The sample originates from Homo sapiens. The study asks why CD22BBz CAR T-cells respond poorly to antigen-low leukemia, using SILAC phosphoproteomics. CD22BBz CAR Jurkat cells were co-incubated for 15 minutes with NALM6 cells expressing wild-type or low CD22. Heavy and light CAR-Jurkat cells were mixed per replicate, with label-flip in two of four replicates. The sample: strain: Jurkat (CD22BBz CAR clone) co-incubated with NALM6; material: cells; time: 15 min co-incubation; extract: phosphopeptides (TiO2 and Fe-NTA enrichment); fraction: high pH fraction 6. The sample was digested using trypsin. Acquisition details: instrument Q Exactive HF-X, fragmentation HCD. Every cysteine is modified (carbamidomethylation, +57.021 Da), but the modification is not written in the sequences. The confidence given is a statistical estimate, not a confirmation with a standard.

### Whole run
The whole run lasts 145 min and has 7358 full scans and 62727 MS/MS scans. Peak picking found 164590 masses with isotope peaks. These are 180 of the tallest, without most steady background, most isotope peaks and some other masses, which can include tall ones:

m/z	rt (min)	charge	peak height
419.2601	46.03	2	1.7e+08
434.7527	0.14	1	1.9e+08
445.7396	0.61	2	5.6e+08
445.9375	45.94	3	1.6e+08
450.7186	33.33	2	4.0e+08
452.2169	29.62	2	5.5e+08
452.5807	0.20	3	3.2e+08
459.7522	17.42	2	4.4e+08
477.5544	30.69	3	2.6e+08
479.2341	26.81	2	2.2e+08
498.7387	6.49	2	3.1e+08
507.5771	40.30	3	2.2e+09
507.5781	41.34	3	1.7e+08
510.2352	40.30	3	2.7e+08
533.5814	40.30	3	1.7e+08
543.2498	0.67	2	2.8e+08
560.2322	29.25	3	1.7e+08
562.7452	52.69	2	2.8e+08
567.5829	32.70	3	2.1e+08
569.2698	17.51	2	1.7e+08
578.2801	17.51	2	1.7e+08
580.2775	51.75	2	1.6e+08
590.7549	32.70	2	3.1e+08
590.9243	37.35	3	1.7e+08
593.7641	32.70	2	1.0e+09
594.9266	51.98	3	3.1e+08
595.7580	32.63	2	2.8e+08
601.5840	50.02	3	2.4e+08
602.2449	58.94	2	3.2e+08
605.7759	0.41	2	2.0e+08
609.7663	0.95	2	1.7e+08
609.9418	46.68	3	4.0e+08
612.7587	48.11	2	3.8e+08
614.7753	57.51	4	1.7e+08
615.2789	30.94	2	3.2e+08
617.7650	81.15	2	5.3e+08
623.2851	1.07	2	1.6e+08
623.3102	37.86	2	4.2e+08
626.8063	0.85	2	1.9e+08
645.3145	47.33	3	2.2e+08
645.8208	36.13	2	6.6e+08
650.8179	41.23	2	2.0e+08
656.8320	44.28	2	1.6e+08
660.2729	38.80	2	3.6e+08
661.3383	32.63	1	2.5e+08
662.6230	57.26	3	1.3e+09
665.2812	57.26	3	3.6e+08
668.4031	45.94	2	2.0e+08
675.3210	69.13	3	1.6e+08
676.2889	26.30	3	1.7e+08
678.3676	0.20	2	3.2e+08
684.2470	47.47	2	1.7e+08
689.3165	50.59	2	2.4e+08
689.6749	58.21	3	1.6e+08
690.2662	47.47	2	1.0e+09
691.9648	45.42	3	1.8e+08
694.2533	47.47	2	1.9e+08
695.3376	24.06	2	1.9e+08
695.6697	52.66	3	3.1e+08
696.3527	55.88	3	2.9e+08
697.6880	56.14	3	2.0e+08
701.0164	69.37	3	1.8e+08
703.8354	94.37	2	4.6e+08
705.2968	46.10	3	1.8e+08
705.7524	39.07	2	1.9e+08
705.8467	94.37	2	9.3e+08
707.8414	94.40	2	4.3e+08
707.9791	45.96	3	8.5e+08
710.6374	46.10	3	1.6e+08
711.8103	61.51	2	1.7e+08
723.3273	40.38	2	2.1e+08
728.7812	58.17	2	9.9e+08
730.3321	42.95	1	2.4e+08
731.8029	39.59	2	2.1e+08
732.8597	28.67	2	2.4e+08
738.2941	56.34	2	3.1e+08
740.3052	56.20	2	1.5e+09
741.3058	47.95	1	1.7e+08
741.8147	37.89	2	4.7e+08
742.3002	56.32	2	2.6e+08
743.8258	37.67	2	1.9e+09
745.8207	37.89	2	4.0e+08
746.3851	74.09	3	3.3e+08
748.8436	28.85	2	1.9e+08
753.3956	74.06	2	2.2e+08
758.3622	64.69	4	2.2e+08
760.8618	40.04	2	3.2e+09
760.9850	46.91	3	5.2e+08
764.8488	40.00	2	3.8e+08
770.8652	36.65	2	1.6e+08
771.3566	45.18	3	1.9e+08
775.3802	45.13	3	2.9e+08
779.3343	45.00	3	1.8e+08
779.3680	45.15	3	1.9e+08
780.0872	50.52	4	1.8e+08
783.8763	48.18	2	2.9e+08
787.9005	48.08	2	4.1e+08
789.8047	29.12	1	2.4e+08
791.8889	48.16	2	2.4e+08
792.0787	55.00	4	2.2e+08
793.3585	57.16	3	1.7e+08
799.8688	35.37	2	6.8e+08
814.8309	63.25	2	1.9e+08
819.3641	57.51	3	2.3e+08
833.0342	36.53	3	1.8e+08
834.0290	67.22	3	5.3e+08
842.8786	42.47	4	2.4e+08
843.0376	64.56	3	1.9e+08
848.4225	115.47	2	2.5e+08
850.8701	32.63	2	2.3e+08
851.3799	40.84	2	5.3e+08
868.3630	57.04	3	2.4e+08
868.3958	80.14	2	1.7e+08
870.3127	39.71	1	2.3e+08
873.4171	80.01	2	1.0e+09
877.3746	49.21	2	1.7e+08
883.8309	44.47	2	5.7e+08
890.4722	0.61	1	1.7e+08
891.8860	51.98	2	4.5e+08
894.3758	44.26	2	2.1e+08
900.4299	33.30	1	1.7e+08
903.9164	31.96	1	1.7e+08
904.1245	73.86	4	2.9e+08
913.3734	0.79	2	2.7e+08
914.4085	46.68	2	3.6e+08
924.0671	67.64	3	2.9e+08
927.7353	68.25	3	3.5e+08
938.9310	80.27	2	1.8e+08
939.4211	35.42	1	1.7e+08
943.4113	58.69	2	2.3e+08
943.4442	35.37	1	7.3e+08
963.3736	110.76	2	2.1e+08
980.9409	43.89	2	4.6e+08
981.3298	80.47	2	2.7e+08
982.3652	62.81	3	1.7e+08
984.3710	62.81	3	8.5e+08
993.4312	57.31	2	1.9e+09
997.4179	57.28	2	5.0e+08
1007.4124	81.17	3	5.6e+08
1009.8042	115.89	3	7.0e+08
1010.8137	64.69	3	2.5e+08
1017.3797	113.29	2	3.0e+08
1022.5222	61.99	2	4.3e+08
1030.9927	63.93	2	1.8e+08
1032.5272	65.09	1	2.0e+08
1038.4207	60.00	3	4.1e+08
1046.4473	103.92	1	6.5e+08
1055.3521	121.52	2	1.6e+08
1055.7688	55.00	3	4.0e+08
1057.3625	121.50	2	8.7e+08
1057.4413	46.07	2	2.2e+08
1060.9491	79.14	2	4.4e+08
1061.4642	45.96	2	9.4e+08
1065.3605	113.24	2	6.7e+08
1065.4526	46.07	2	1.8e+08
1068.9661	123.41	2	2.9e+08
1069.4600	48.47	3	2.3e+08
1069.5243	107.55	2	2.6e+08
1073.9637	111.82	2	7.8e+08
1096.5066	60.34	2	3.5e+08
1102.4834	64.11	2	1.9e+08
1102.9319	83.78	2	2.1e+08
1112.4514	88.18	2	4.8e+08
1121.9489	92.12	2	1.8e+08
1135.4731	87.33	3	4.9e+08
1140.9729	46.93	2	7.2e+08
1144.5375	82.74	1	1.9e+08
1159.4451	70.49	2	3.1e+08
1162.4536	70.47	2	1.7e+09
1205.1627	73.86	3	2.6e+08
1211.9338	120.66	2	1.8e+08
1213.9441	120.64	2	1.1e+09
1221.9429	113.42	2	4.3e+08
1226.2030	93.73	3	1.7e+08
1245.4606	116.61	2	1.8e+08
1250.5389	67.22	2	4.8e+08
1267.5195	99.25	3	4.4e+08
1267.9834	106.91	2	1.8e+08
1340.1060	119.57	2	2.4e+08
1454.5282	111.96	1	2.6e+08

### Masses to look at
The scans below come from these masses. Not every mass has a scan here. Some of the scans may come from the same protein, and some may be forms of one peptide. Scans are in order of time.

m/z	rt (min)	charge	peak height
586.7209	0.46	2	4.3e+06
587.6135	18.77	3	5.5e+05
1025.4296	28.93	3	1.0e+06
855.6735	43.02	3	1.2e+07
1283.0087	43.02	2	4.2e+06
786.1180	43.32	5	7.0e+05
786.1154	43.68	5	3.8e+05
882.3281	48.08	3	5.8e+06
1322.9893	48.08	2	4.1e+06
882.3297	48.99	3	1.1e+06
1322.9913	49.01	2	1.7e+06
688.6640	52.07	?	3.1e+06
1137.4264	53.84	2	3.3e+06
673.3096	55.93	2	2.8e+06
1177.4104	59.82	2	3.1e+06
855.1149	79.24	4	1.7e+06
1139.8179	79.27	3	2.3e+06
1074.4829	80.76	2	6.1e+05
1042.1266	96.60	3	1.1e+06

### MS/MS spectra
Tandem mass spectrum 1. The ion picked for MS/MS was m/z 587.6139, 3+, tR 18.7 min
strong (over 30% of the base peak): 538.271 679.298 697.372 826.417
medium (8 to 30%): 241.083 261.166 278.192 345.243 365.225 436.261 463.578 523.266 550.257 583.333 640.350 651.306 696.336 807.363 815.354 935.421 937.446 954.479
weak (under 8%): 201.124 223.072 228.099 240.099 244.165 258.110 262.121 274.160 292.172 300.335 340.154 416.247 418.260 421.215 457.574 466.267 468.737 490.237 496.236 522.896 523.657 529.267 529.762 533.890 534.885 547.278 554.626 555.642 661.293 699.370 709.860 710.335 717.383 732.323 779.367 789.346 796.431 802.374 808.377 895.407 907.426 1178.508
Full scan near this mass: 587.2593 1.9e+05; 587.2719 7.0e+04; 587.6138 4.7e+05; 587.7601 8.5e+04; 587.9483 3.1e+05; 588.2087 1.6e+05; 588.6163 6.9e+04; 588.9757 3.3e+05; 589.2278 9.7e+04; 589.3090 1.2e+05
Proposed peptides:
1. R[Label:13C(6)]EEEEQQEGGFASPR[Label:13C(6)]	0.99
Source protein: E3 ubiquitin-protein ligase UHRF1 (UHRF1, Q96T88)
Assigned peaks: 240.099 = internal-EQ-18, 258.110 = internal-EQ, 261.166 = y2-17, 262.121 = internal-GGF, 274.160 = b2-18, 278.192 = y2, 292.172 = b2, 340.154 = b5^2, 365.225 = y3, 421.215 = b3, 436.261 = y4, 468.737 = y9-18^2, 550.257 = b4, 583.333 = y5, 640.350 = y6, 651.306 = a5, 661.293 = b5-18, 679.298 = b5, 697.372 = y7, 779.367 = a6, 789.346 = b6-18, 807.363 = b6, 826.417 = y8, 907.426 = a7, 935.421 = b7, 937.446 = y9-17, 954.479 = y9, 1178.508 = b10

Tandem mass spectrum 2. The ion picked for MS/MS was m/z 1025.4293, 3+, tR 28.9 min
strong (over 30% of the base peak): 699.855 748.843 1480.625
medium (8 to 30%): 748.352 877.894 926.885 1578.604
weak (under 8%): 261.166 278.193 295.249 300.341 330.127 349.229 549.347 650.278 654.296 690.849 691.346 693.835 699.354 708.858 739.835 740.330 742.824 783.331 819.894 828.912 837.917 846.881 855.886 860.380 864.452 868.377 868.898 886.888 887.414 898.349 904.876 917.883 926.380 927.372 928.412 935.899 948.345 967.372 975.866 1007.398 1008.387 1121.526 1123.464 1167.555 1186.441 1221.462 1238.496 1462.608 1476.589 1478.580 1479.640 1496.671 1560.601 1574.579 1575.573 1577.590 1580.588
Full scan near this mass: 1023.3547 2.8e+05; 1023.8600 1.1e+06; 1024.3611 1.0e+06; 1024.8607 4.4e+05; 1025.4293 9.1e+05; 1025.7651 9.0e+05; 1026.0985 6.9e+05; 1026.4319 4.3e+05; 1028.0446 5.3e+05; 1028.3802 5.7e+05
Proposed peptides: no confident match

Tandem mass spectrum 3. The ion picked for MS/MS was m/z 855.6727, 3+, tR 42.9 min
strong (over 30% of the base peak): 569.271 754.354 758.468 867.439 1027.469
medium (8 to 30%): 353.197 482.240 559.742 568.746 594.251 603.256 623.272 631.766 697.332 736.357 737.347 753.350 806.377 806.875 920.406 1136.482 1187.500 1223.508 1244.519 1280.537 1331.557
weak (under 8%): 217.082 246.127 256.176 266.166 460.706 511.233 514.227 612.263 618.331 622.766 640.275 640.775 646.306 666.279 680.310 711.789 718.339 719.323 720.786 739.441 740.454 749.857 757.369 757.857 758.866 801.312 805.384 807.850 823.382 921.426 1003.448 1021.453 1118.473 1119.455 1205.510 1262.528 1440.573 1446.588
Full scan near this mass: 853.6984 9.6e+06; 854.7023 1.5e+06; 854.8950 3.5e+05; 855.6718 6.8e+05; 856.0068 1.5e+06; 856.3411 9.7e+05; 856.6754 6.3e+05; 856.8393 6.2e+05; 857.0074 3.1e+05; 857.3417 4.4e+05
Proposed peptides:
1. ER[Label:13C(6)]DSELS[Phospho]DTDSGCCLGQSESDK[Label:2H(4)]	0.90
2. ER[Label:13C(6)]DSELSDT[Phospho]DSGCCLGQSESDK[Label:2H(4)]	0.05
The fragments leave the site open.
Source protein: E3 ubiquitin-protein ligase UHRF1 (UHRF1, Q96T88)
Assigned peaks under the best match: 217.082 = internal-SE, 266.166 = y2, 353.197 = y3, 460.706 = b8-98^2, 482.240 = y4, 511.233 = b9-98^2, 568.746 = b10-98^2, 569.271 = y5, 594.251 = y10^2, 612.263 = b11-98^2, 622.766 = y11^2, 623.272 = b5, 640.775 = b12-98^2, 666.279 = y12^2, 680.310 = y6-17, 697.332 = y6, 718.339 = b6-18, 719.323 = b6-17, 720.786 = b13-98^2, 736.357 = b6, 754.354 = y7, 805.384 = b7-98, 867.439 = y8, 920.406 = b8-98, 1021.453 = b9-98, 1027.469 = y9, 1136.482 = b10-98, 1187.500 = y10, 1223.508 = b11-98, 1244.519 = y11, 1280.537 = b12-98, 1331.557 = y12, 1440.573 = b13-98, 1446.588 = y13

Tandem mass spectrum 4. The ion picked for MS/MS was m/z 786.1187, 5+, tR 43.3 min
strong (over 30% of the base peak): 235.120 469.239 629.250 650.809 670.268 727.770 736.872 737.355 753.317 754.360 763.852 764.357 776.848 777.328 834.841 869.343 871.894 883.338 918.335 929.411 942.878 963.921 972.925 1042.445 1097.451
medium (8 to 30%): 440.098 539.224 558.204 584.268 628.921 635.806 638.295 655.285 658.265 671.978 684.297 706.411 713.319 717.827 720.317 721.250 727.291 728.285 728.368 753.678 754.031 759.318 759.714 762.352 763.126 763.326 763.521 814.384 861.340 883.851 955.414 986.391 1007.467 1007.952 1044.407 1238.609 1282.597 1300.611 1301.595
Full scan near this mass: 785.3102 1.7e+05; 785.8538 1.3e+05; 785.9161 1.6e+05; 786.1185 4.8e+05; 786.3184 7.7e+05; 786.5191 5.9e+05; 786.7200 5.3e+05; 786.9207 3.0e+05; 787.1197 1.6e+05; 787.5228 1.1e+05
Proposed peptides:
1. GSQEHVDSQEK[Label:2H(4)]APETDDSFS[Phospho]DVDCHSNQEDTGCK[Label:2H(4)]	0.95
Source protein: Protein PMS2CL (PMS2CL, Q68D20)
Assigned peaks: 235.120 = y4^2, 469.239 = y4, 539.224 = b5, 558.204 = internal-PETDD, 584.268 = y5, 638.295 = b6, 650.809 = b12^2, 670.268 = y11^2, 713.319 = y6, 753.317 = b7, 763.852 = b14^2, 764.357 = b14^2+i, 777.328 = y13^2, 814.384 = b15^2, 834.841 = y14^2, 869.343 = y15-98^2, 871.894 = b16^2, 918.335 = y15^2, 929.411 = b17^2, 942.878 = y16-98^2, 955.414 = y8, 963.921 = b18-18^2, 972.925 = b18^2, 986.391 = y17-98^2, 1042.445 = y9, 1097.451 = b10, 1282.597 = b12-18, 1300.611 = b12

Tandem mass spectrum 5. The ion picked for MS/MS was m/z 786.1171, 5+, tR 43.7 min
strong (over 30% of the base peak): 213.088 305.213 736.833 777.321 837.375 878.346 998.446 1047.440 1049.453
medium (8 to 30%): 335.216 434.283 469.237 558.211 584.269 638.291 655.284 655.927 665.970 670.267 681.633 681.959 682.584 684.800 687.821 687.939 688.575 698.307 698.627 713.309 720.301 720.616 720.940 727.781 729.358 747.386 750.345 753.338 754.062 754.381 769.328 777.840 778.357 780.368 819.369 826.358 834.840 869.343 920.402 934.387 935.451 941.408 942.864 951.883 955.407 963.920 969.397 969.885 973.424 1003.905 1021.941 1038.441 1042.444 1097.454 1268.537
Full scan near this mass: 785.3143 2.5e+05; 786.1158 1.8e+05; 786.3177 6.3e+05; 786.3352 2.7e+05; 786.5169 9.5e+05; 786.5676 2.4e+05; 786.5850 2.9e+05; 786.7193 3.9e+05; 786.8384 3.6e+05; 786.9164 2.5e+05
The same precursor as scan 4 and at about the same time. A modification may sit on another residue here, which would move the fragments between the two sites. Recurring here: that scan's y4, y5, y6, y8, y9, y11^2, y13^2 and y14^2.
Proposed peptides:
1. GSQEHVDSQEK[Label:2H(4)]APET[Phospho]DDSFSDVDCHSNQEDTGCK[Label:2H(4)]	0.55
2. GSQEHVDS[Phospho]QEK[Label:2H(4)]APETDDSFSDVDCHSNQEDTGCK[Label:2H(4)]	0.25
3. GSQEHVDSQEK[Label:2H(4)]APETDDS[Phospho]FSDVDCHSNQEDTGCK[Label:2H(4)]	0.05
The fragments leave the site open.
Source protein: Protein PMS2CL (PMS2CL, Q68D20)
Assigned peaks under the best match: 469.237 = y4, 584.269 = y5, 638.291 = b6, 670.267 = y11^2, 713.309 = y6, 727.781 = y12^2, 777.321 = y13^2, 834.840 = y14^2, 869.343 = y15-18^2, 878.346 = y15^2, 920.402 = b17-98^2, 942.864 = y16-18^2, 951.883 = y16^2, 955.407 = y8, 963.920 = b18-98^2, 969.397 = b17^2, 1003.905 = b18-18^2, 1042.444 = y9, 1097.454 = b10

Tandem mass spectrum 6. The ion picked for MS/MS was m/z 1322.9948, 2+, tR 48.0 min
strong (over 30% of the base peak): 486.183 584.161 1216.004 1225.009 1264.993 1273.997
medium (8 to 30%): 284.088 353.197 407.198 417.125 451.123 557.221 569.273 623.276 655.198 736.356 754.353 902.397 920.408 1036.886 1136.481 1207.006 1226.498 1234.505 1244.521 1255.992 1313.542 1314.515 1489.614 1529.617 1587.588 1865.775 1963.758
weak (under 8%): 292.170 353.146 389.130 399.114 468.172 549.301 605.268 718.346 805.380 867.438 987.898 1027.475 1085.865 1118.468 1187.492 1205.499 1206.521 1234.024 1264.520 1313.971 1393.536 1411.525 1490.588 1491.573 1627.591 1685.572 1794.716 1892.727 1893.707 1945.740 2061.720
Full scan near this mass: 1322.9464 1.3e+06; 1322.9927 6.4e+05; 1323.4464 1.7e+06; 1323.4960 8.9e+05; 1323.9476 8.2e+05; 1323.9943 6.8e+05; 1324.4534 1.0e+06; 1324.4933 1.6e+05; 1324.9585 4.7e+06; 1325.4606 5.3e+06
Relative to scan 3, this peptide measures about 79.98 Da heavier. Recurring here: that scan's b6, y3, y5, y7, y8, y9, y10 and y11. Moved by the same mass: scan 3's y12 to 1411.525.
Proposed peptides:
1. ER[Label:13C(6)]DSELS[Phospho]DTDS[Phospho]GCCLGQSESDK[Label:2H(4)]	0.98
Source protein: E3 ubiquitin-protein ligase UHRF1 (UHRF1, Q96T88)
Assigned peaks: 292.170 = b2, 353.197 = y3, 407.198 = b3, 569.273 = y5, 605.268 = b5-18, 623.276 = b5, 718.346 = b6-18, 736.356 = b6, 754.353 = y7, 805.380 = b7-98, 867.438 = y8, 920.408 = b8-98, 1027.475 = y9, 1136.481 = b10-98, 1187.492 = y10, 1226.498 = y11-18, 1244.521 = y11, 1273.997 = precursor-98^2, 1313.542 = y12-98, 1313.971 = precursor-18^2, 1411.525 = y12, 1529.617 = y14-98, 1627.591 = y14

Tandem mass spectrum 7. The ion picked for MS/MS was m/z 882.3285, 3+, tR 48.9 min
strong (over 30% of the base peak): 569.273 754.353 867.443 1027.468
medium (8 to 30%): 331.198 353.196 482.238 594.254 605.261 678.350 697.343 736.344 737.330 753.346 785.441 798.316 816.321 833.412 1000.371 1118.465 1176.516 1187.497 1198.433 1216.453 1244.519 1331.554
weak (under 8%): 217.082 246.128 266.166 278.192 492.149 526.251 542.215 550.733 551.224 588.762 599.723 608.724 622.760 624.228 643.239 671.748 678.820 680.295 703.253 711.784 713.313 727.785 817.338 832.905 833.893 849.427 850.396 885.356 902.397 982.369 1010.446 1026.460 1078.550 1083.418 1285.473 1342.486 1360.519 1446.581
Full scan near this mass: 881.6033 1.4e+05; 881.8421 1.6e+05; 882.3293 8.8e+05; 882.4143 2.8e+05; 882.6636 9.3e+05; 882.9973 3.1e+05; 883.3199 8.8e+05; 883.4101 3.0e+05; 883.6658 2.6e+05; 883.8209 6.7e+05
Same neutral mass as scan 6, in a different charge state. A modification may sit on another residue here, which would move the fragments between the two sites. Shared peaks include scan 6's y3, y5, y7, y8, y9, y10 and y11.
Proposed peptides:
1. ER[Label:13C(6)]DS[Phospho]ELS[Phospho]DTDSGCCLGQSESDK[Label:2H(4)]	0.95
Source protein: E3 ubiquitin-protein ligase UHRF1 (UHRF1, Q96T88)
Assigned peaks: 217.082 = internal-DT, 266.166 = y2, 353.196 = y3, 482.238 = y4, 569.273 = y5, 594.254 = y10^2, 605.261 = b5-98, 608.724 = b10-98^2, 622.760 = y11^2, 680.295 = y6-17, 697.343 = y6, 736.344 = y7-18, 737.330 = y7-17, 754.353 = y7, 798.316 = b6-18, 816.321 = b6, 849.427 = y8-18, 867.443 = y8, 885.356 = b7-98, 1000.371 = b8-98, 1010.446 = y9-17, 1027.468 = y9, 1187.497 = y10, 1216.453 = b10-98, 1244.519 = y11, 1331.554 = y12, 1360.519 = b12-98, 1446.581 = y13

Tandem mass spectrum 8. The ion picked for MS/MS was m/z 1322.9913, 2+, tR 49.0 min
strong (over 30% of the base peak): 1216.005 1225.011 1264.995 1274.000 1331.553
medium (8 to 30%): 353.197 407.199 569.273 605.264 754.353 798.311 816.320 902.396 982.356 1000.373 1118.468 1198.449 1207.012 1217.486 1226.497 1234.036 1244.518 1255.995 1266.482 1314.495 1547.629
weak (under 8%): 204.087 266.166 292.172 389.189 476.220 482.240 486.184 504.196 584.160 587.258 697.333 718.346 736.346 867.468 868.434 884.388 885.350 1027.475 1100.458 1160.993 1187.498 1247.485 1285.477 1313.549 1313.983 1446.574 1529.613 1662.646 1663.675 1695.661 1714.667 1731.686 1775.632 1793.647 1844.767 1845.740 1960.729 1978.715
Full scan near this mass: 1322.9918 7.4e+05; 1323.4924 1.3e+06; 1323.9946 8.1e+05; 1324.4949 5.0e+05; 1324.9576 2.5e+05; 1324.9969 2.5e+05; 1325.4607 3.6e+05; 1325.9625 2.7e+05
Same neutral mass as scan 7, at another charge and at about the same time. Shared peaks include that scan's y5, y6, y7, y9, y10, y11, y12 and y13.
Proposed peptides:
1. ER[Label:13C(6)]DS[Phospho]ELS[Phospho]DTDSGCCLGQSESDK[Label:2H(4)]	0.99
Source protein: E3 ubiquitin-protein ligase UHRF1 (UHRF1, Q96T88)
Assigned peaks: 266.166 = y2, 292.172 = b2, 353.197 = y3, 389.189 = b3-18, 407.199 = b3, 476.220 = b4-98, 482.240 = y4, 569.273 = y5, 605.264 = b5-98, 697.333 = y6, 718.346 = b6-98, 736.346 = y7-18, 754.353 = y7, 798.311 = b6-18, 816.320 = b6, 885.350 = b7-98, 1000.373 = b8-98, 1027.475 = y9, 1187.498 = y10, 1226.497 = y11-18, 1244.518 = y11, 1274.000 = precursor-98^2, 1313.549 = y12-18, 1313.983 = precursor-18^2, 1314.495 = precursor-18^2+i, 1331.553 = y12, 1446.574 = y13, 1529.613 = y14-18, 1547.629 = y14, 1662.646 = y15, 1731.686 = y16-98, 1793.647 = b15-98, 1844.767 = y17-98, 1978.715 = b17-98

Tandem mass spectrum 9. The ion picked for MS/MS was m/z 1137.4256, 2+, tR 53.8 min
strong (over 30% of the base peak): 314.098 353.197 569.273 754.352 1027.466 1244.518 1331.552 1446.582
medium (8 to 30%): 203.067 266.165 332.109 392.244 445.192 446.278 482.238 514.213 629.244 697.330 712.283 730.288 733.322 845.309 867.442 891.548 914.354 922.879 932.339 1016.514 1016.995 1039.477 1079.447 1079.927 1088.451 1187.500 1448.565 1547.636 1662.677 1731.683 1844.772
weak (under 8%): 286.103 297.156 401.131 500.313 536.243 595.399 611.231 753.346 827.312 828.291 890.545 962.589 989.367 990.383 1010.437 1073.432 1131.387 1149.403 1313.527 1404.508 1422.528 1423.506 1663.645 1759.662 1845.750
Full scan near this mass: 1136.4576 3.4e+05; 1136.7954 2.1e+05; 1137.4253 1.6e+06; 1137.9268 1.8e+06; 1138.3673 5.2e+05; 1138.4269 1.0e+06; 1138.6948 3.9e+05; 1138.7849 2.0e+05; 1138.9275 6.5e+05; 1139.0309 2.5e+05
Compared with scan 3, the neutral mass is about 291.16 Da lighter. Shared peaks include scan 3's y6, y7, y8, y9, y10, y11, y12 and y13. Shifted by that mass: scan 3's b5 to 332.109 (b3 here), b6 to 445.192 (b4 here).
Proposed peptides:
1. DSELS[Phospho]DTDSGCCLGQSESDK[Label:2H(4)]	0.99
Source protein: E3 ubiquitin-protein ligase UHRF1 (UHRF1, Q96T88)
Assigned peaks: 203.067 = b2, 266.165 = y2, 314.098 = b3-18, 332.109 = b3, 353.197 = y3, 445.192 = b4, 482.238 = y4, 514.213 = b5-98, 569.273 = y5, 629.244 = b6-98, 697.330 = y6, 730.288 = b7-98, 754.352 = y7, 845.309 = b8-98, 867.442 = y8, 922.879 = y17-98^2, 989.367 = b10-98, 1010.437 = y9-17, 1027.466 = y9, 1149.403 = b11-98, 1187.500 = y10, 1244.518 = y11, 1331.552 = y12, 1422.528 = b13-98, 1446.582 = y13, 1547.636 = y14, 1731.683 = y16-98, 1844.772 = y17-98

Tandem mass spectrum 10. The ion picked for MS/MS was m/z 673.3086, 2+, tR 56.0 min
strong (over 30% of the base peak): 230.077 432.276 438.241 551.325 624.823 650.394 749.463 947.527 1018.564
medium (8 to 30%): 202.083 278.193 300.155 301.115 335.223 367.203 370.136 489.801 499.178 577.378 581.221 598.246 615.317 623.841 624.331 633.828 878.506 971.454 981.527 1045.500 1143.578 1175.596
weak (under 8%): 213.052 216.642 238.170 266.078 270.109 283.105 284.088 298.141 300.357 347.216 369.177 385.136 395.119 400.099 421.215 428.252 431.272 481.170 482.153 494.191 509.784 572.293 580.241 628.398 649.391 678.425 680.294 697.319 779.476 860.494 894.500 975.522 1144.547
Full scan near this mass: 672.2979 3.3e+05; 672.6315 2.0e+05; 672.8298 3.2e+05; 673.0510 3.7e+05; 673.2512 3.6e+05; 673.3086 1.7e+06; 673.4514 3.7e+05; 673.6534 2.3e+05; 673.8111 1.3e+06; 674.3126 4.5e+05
Proposed peptides:
1. NDAS[Phospho]EVVLAGER[Label:13C(6)]	0.99
Source protein: E3 ubiquitin-protein ligase UHRF1 (UHRF1, Q96T88)
Assigned peaks: 202.083 = a2, 213.052 = b2-17, 230.077 = b2, 283.105 = b3-18, 284.088 = b3-17, 301.115 = b3, 367.203 = y3, 370.136 = b4-98, 421.215 = y4-17, 438.241 = y4, 499.178 = b5-98, 509.784 = y10-98^2, 551.325 = y5, 598.246 = b6-98, 650.394 = y6, 697.319 = b7-98, 749.463 = y7, 860.494 = y8-18, 878.506 = y8, 947.527 = y9-98, 1018.564 = y10-98, 1045.500 = y9

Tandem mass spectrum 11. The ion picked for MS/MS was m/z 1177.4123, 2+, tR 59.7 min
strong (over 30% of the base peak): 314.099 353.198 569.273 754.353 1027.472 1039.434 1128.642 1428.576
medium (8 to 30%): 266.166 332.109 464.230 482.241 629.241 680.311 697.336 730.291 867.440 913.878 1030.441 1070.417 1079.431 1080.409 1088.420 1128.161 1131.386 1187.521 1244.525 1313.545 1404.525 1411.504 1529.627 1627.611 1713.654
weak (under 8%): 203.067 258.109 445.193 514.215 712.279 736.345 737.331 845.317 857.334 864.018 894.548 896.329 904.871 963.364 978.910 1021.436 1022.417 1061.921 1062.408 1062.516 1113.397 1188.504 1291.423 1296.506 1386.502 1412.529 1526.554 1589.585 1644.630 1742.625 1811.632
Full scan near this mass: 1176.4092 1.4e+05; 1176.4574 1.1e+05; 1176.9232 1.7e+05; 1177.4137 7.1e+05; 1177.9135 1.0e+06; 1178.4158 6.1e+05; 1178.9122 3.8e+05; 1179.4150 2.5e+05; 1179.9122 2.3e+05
Compared with scan 9, the neutral mass is about 79.97 Da heavier. Recurring here: that scan's y3, y4, y5, y6, y7, y8, y9 and y11. Shifted by that mass: scan 9's y13 to 1526.554, y14 to 1627.611.
Proposed peptides:
1. DSELS[Phospho]DTDS[Phospho]GCCLGQSESDK[Label:2H(4)]	0.99
Source protein: E3 ubiquitin-protein ligase UHRF1 (UHRF1, Q96T88)
Assigned peaks: 203.067 = b2, 266.166 = y2, 314.099 = b3-18, 332.109 = b3, 353.198 = y3, 445.193 = b4, 464.230 = y4-18, 482.241 = y4, 514.215 = b5-98, 569.273 = y5, 629.241 = b6-98, 680.311 = y6-17, 697.336 = y6, 730.291 = b7-98, 736.345 = y7-18, 737.331 = y7-17, 754.353 = y7, 845.317 = b8-98, 867.440 = y8, 1027.472 = y9, 1244.525 = y11, 1313.545 = y12-98, 1428.576 = y13-98, 1526.554 = y13, 1529.627 = y14-98, 1627.611 = y14, 1644.630 = y15-98, 1742.625 = y15, 1811.632 = y16-98

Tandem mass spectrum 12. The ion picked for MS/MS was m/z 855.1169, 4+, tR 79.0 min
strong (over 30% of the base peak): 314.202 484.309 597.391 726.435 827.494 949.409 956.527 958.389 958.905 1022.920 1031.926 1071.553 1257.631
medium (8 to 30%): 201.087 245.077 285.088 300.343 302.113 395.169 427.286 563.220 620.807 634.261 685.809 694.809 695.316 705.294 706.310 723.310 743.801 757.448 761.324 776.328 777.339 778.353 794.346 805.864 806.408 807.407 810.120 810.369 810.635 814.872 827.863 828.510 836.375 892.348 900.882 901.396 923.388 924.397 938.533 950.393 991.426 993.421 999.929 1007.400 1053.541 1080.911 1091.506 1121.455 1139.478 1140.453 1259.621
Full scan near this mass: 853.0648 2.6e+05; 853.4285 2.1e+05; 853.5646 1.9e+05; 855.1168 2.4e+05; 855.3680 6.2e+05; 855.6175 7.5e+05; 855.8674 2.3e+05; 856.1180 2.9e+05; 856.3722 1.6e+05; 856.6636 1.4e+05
Proposed peptides:
1. S[Phospho]STHGEAAAETDSR[Label:13C(6)]PADEDM[Oxidation]WDETELGLYK[Label:2H(4)]	0.40
2. SS[Phospho]THGEAAAETDSR[Label:13C(6)]PADEDM[Oxidation]WDETELGLYK[Label:2H(4)]	0.35
3. SST[Phospho]HGEAAAETDSR[Label:13C(6)]PADEDM[Oxidation]WDETELGLYK[Label:2H(4)]	0.20
The fragments leave the site open.
Source protein: E3 ubiquitin-protein ligase UHRF1 (UHRF1, Q96T88)
Assigned peaks under the best match: 201.087 = internal-EA, 245.077 = internal-DE, 302.113 = internal-WD, 314.202 = y2, 395.169 = b4-98, 427.286 = y3, 484.309 = y4, 597.391 = y5, 620.807 = y10-17^2, 694.809 = b14-98^2, 695.316 = b14-98^2+i, 723.310 = b8-98, 726.435 = y6, 743.801 = b14^2, 794.346 = b9-98, 836.375 = b17-98^2, 923.388 = b10-98, 924.397 = b10-98+i, 956.527 = y8, 1007.400 = b19^2, 1031.926 = b20-98^2, 1053.541 = y9-18, 1071.553 = y9, 1080.911 = b20^2, 1257.631 = y10

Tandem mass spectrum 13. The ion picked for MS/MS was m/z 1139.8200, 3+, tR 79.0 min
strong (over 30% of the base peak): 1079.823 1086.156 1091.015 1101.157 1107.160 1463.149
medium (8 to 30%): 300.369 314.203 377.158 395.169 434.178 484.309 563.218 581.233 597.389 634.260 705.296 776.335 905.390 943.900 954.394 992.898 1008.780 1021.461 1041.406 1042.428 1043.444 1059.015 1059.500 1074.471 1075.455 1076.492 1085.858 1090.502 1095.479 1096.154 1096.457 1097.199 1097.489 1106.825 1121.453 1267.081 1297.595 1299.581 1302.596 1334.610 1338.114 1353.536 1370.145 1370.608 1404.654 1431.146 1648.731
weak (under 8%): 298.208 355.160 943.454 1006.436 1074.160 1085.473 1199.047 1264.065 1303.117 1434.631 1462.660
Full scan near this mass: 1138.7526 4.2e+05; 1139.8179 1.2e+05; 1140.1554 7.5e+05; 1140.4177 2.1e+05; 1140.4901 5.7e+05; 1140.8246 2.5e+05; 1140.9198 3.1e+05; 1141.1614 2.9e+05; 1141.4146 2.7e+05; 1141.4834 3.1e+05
Proposed peptides:
1. S[Phospho]STHGEAAAETDSR[Label:13C(6)]PADEDM[Oxidation]WDETELGLYK[Label:2H(4)]	0.70
2. SS[Phospho]THGEAAAETDSR[Label:13C(6)]PADEDM[Oxidation]WDETELGLYK[Label:2H(4)]	0.15
The fragments leave the site open.
Source protein: E3 ubiquitin-protein ligase UHRF1 (UHRF1, Q96T88)
Assigned peaks under the best match: 314.203 = y2, 395.169 = b4-98, 484.309 = y4, 581.233 = b6-98, 597.389 = y5, 1021.461 = y27^3, 1059.015 = y18-64^2, 1091.015 = y18^2, 1107.160 = precursor-98^3, 1199.047 = y20^2, 1334.610 = y23^2, 1370.145 = y24^2, 1404.654 = y11, 1434.631 = y25^2, 1463.149 = y26^2, 1648.731 = y13

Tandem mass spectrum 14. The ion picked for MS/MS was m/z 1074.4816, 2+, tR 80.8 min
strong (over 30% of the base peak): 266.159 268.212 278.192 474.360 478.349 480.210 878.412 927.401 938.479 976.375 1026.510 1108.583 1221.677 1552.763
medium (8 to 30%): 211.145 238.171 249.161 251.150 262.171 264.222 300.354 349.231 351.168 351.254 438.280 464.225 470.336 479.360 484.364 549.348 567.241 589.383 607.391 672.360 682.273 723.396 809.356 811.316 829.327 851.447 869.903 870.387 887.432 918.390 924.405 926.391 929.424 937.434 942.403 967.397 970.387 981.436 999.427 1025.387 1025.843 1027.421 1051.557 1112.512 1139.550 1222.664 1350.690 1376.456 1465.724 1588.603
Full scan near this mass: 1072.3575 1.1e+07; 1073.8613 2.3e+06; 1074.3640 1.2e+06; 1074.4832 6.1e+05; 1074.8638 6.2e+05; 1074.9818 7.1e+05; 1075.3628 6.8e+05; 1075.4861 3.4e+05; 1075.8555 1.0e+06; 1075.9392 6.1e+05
Proposed peptides:
1. ELS[Phospho]GESDELGISQDEQLSK[Label:2H(4)]	0.98
Source protein: SH3 domain-containing kinase-binding protein 1 (SH3KBP1, Q96B97)
Assigned peaks: 238.171 = y2, 351.254 = y3, 723.396 = y6, 829.327 = b8-98, 851.447 = y7, 869.903 = y16^2, 938.479 = y8, 942.403 = b9-98, 999.427 = b10-98, 1051.557 = y9, 1108.583 = y10, 1112.512 = b11-98, 1221.677 = y11, 1350.690 = y12, 1465.724 = y13, 1552.763 = y14

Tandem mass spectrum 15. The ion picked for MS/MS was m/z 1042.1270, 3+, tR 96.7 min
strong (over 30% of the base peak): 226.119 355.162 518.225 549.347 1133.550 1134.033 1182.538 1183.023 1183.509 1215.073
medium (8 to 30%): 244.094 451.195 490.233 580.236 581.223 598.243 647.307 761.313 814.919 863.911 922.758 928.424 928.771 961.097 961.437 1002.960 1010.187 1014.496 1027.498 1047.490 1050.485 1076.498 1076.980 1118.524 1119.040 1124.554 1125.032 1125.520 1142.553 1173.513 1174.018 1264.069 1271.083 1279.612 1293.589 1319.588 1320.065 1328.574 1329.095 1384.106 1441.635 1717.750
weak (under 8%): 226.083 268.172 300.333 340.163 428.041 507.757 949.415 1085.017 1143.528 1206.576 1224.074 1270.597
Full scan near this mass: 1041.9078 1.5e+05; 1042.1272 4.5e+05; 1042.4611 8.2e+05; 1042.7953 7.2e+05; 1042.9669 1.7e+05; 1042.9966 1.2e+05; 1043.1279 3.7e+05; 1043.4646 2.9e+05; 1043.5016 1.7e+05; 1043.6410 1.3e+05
Proposed peptides:
1. ENPQEYPDFYDFSNAACR[Label:13C(6)]PST[Phospho]PALSR[Label:13C(6)]	0.40
2. ENPQEYPDFYDFSNAACR[Label:13C(6)]PS[Phospho]TPALSR[Label:13C(6)]	0.30
3. ENPQEYPDFYDFS[Phospho]NAACR[Label:13C(6)]PSTPALSR[Label:13C(6)]	0.20
The fragments leave the site open.
Source protein: BTB/POZ domain-containing protein 7 (BTBD7, Q9P203)
Assigned peaks under the best match: 226.083 = b2-18, 226.119 = internal-PQ, 244.094 = b2, 268.172 = y2, 340.163 = internal-NPQ, 355.162 = internal-PQE, 451.195 = b4-18, 518.225 = internal-PQEY, 549.347 = y5, 580.236 = b5-18, 581.223 = b5-17, 598.243 = b5, 761.313 = b6, 814.919 = y15-98^2, 863.911 = y15^2, 961.097 = y24^3, 961.437 = y24^3+i, 1002.960 = y17^2, 1027.498 = y18-98^2, 1076.498 = y18^2, 1085.017 = y19-98^2, 1133.550 = y20-98^2, 1173.513 = y20-18^2, 1174.018 = y20-17^2, 1182.538 = y20^2, 1215.073 = y21-98^2, 1264.069 = y21^2, 1279.612 = y22-98^2, 1319.588 = y22-18^2, 1320.065 = y22-17^2, 1328.574 = y22^2, 1384.106 = y23-17^2

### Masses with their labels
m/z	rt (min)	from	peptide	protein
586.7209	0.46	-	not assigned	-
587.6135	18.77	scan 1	R[Label:13C(6)]EEEEQQEGGFASPR[Label:13C(6)]	UHRF1
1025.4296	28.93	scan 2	not assigned	-
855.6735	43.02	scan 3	ER[Label:13C(6)]DSELS[Phospho]DTDSGCCLGQSESDK[Label:2H(4)] (site uncertain)	UHRF1
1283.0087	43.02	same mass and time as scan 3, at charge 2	ER[Label:13C(6)]DSELS[Phospho]DTDSGCCLGQSESDK[Label:2H(4)] (site uncertain)	UHRF1
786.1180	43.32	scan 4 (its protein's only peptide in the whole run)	GSQEHVDSQEK[Label:2H(4)]APETDDSFS[Phospho]DVDCHSNQEDTGCK[Label:2H(4)]	PMS2CL (rests on one peptide)
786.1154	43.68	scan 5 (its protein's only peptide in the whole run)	GSQEHVDSQEK[Label:2H(4)]APET[Phospho]DDSFSDVDCHSNQEDTGCK[Label:2H(4)] (site uncertain)	PMS2CL (rests on one peptide)
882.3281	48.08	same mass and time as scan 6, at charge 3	ER[Label:13C(6)]DSELS[Phospho]DTDS[Phospho]GCCLGQSESDK[Label:2H(4)]	UHRF1
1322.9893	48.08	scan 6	ER[Label:13C(6)]DSELS[Phospho]DTDS[Phospho]GCCLGQSESDK[Label:2H(4)]	UHRF1
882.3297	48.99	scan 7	ER[Label:13C(6)]DS[Phospho]ELS[Phospho]DTDSGCCLGQSESDK[Label:2H(4)]	UHRF1
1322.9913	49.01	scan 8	ER[Label:13C(6)]DS[Phospho]ELS[Phospho]DTDSGCCLGQSESDK[Label:2H(4)]	UHRF1
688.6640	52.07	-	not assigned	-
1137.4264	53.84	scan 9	DSELS[Phospho]DTDSGCCLGQSESDK[Label:2H(4)]	UHRF1
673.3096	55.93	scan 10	NDAS[Phospho]EVVLAGER[Label:13C(6)]	UHRF1
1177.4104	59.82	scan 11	DSELS[Phospho]DTDS[Phospho]GCCLGQSESDK[Label:2H(4)]	UHRF1
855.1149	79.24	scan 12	S[Phospho]STHGEAAAETDSR[Label:13C(6)]PADEDM[Oxidation]WDETELGLYK[Label:2H(4)] (site uncertain)	UHRF1
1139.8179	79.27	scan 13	S[Phospho]STHGEAAAETDSR[Label:13C(6)]PADEDM[Oxidation]WDETELGLYK[Label:2H(4)] (site uncertain)	UHRF1
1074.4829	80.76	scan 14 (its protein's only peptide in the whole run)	ELS[Phospho]GESDELGISQDEQLSK[Label:2H(4)]	SH3KBP1 (rests on one peptide)
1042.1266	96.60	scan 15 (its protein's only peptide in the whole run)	ENPQEYPDFYDFSNAACR[Label:13C(6)]PST[Phospho]PALSR[Label:13C(6)] (site uncertain)	BTBD7 (rests on one peptide)

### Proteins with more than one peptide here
- Scans 1, 3, 6, 7, 8, 9, 10, 11, 12 and 13: 5 peptides of E3 ubiquitin-protein ligase UHRF1 (UHRF1, Q96T88). These scans cover residues 85-136, 365-376 and 627-641 of its 793 residues.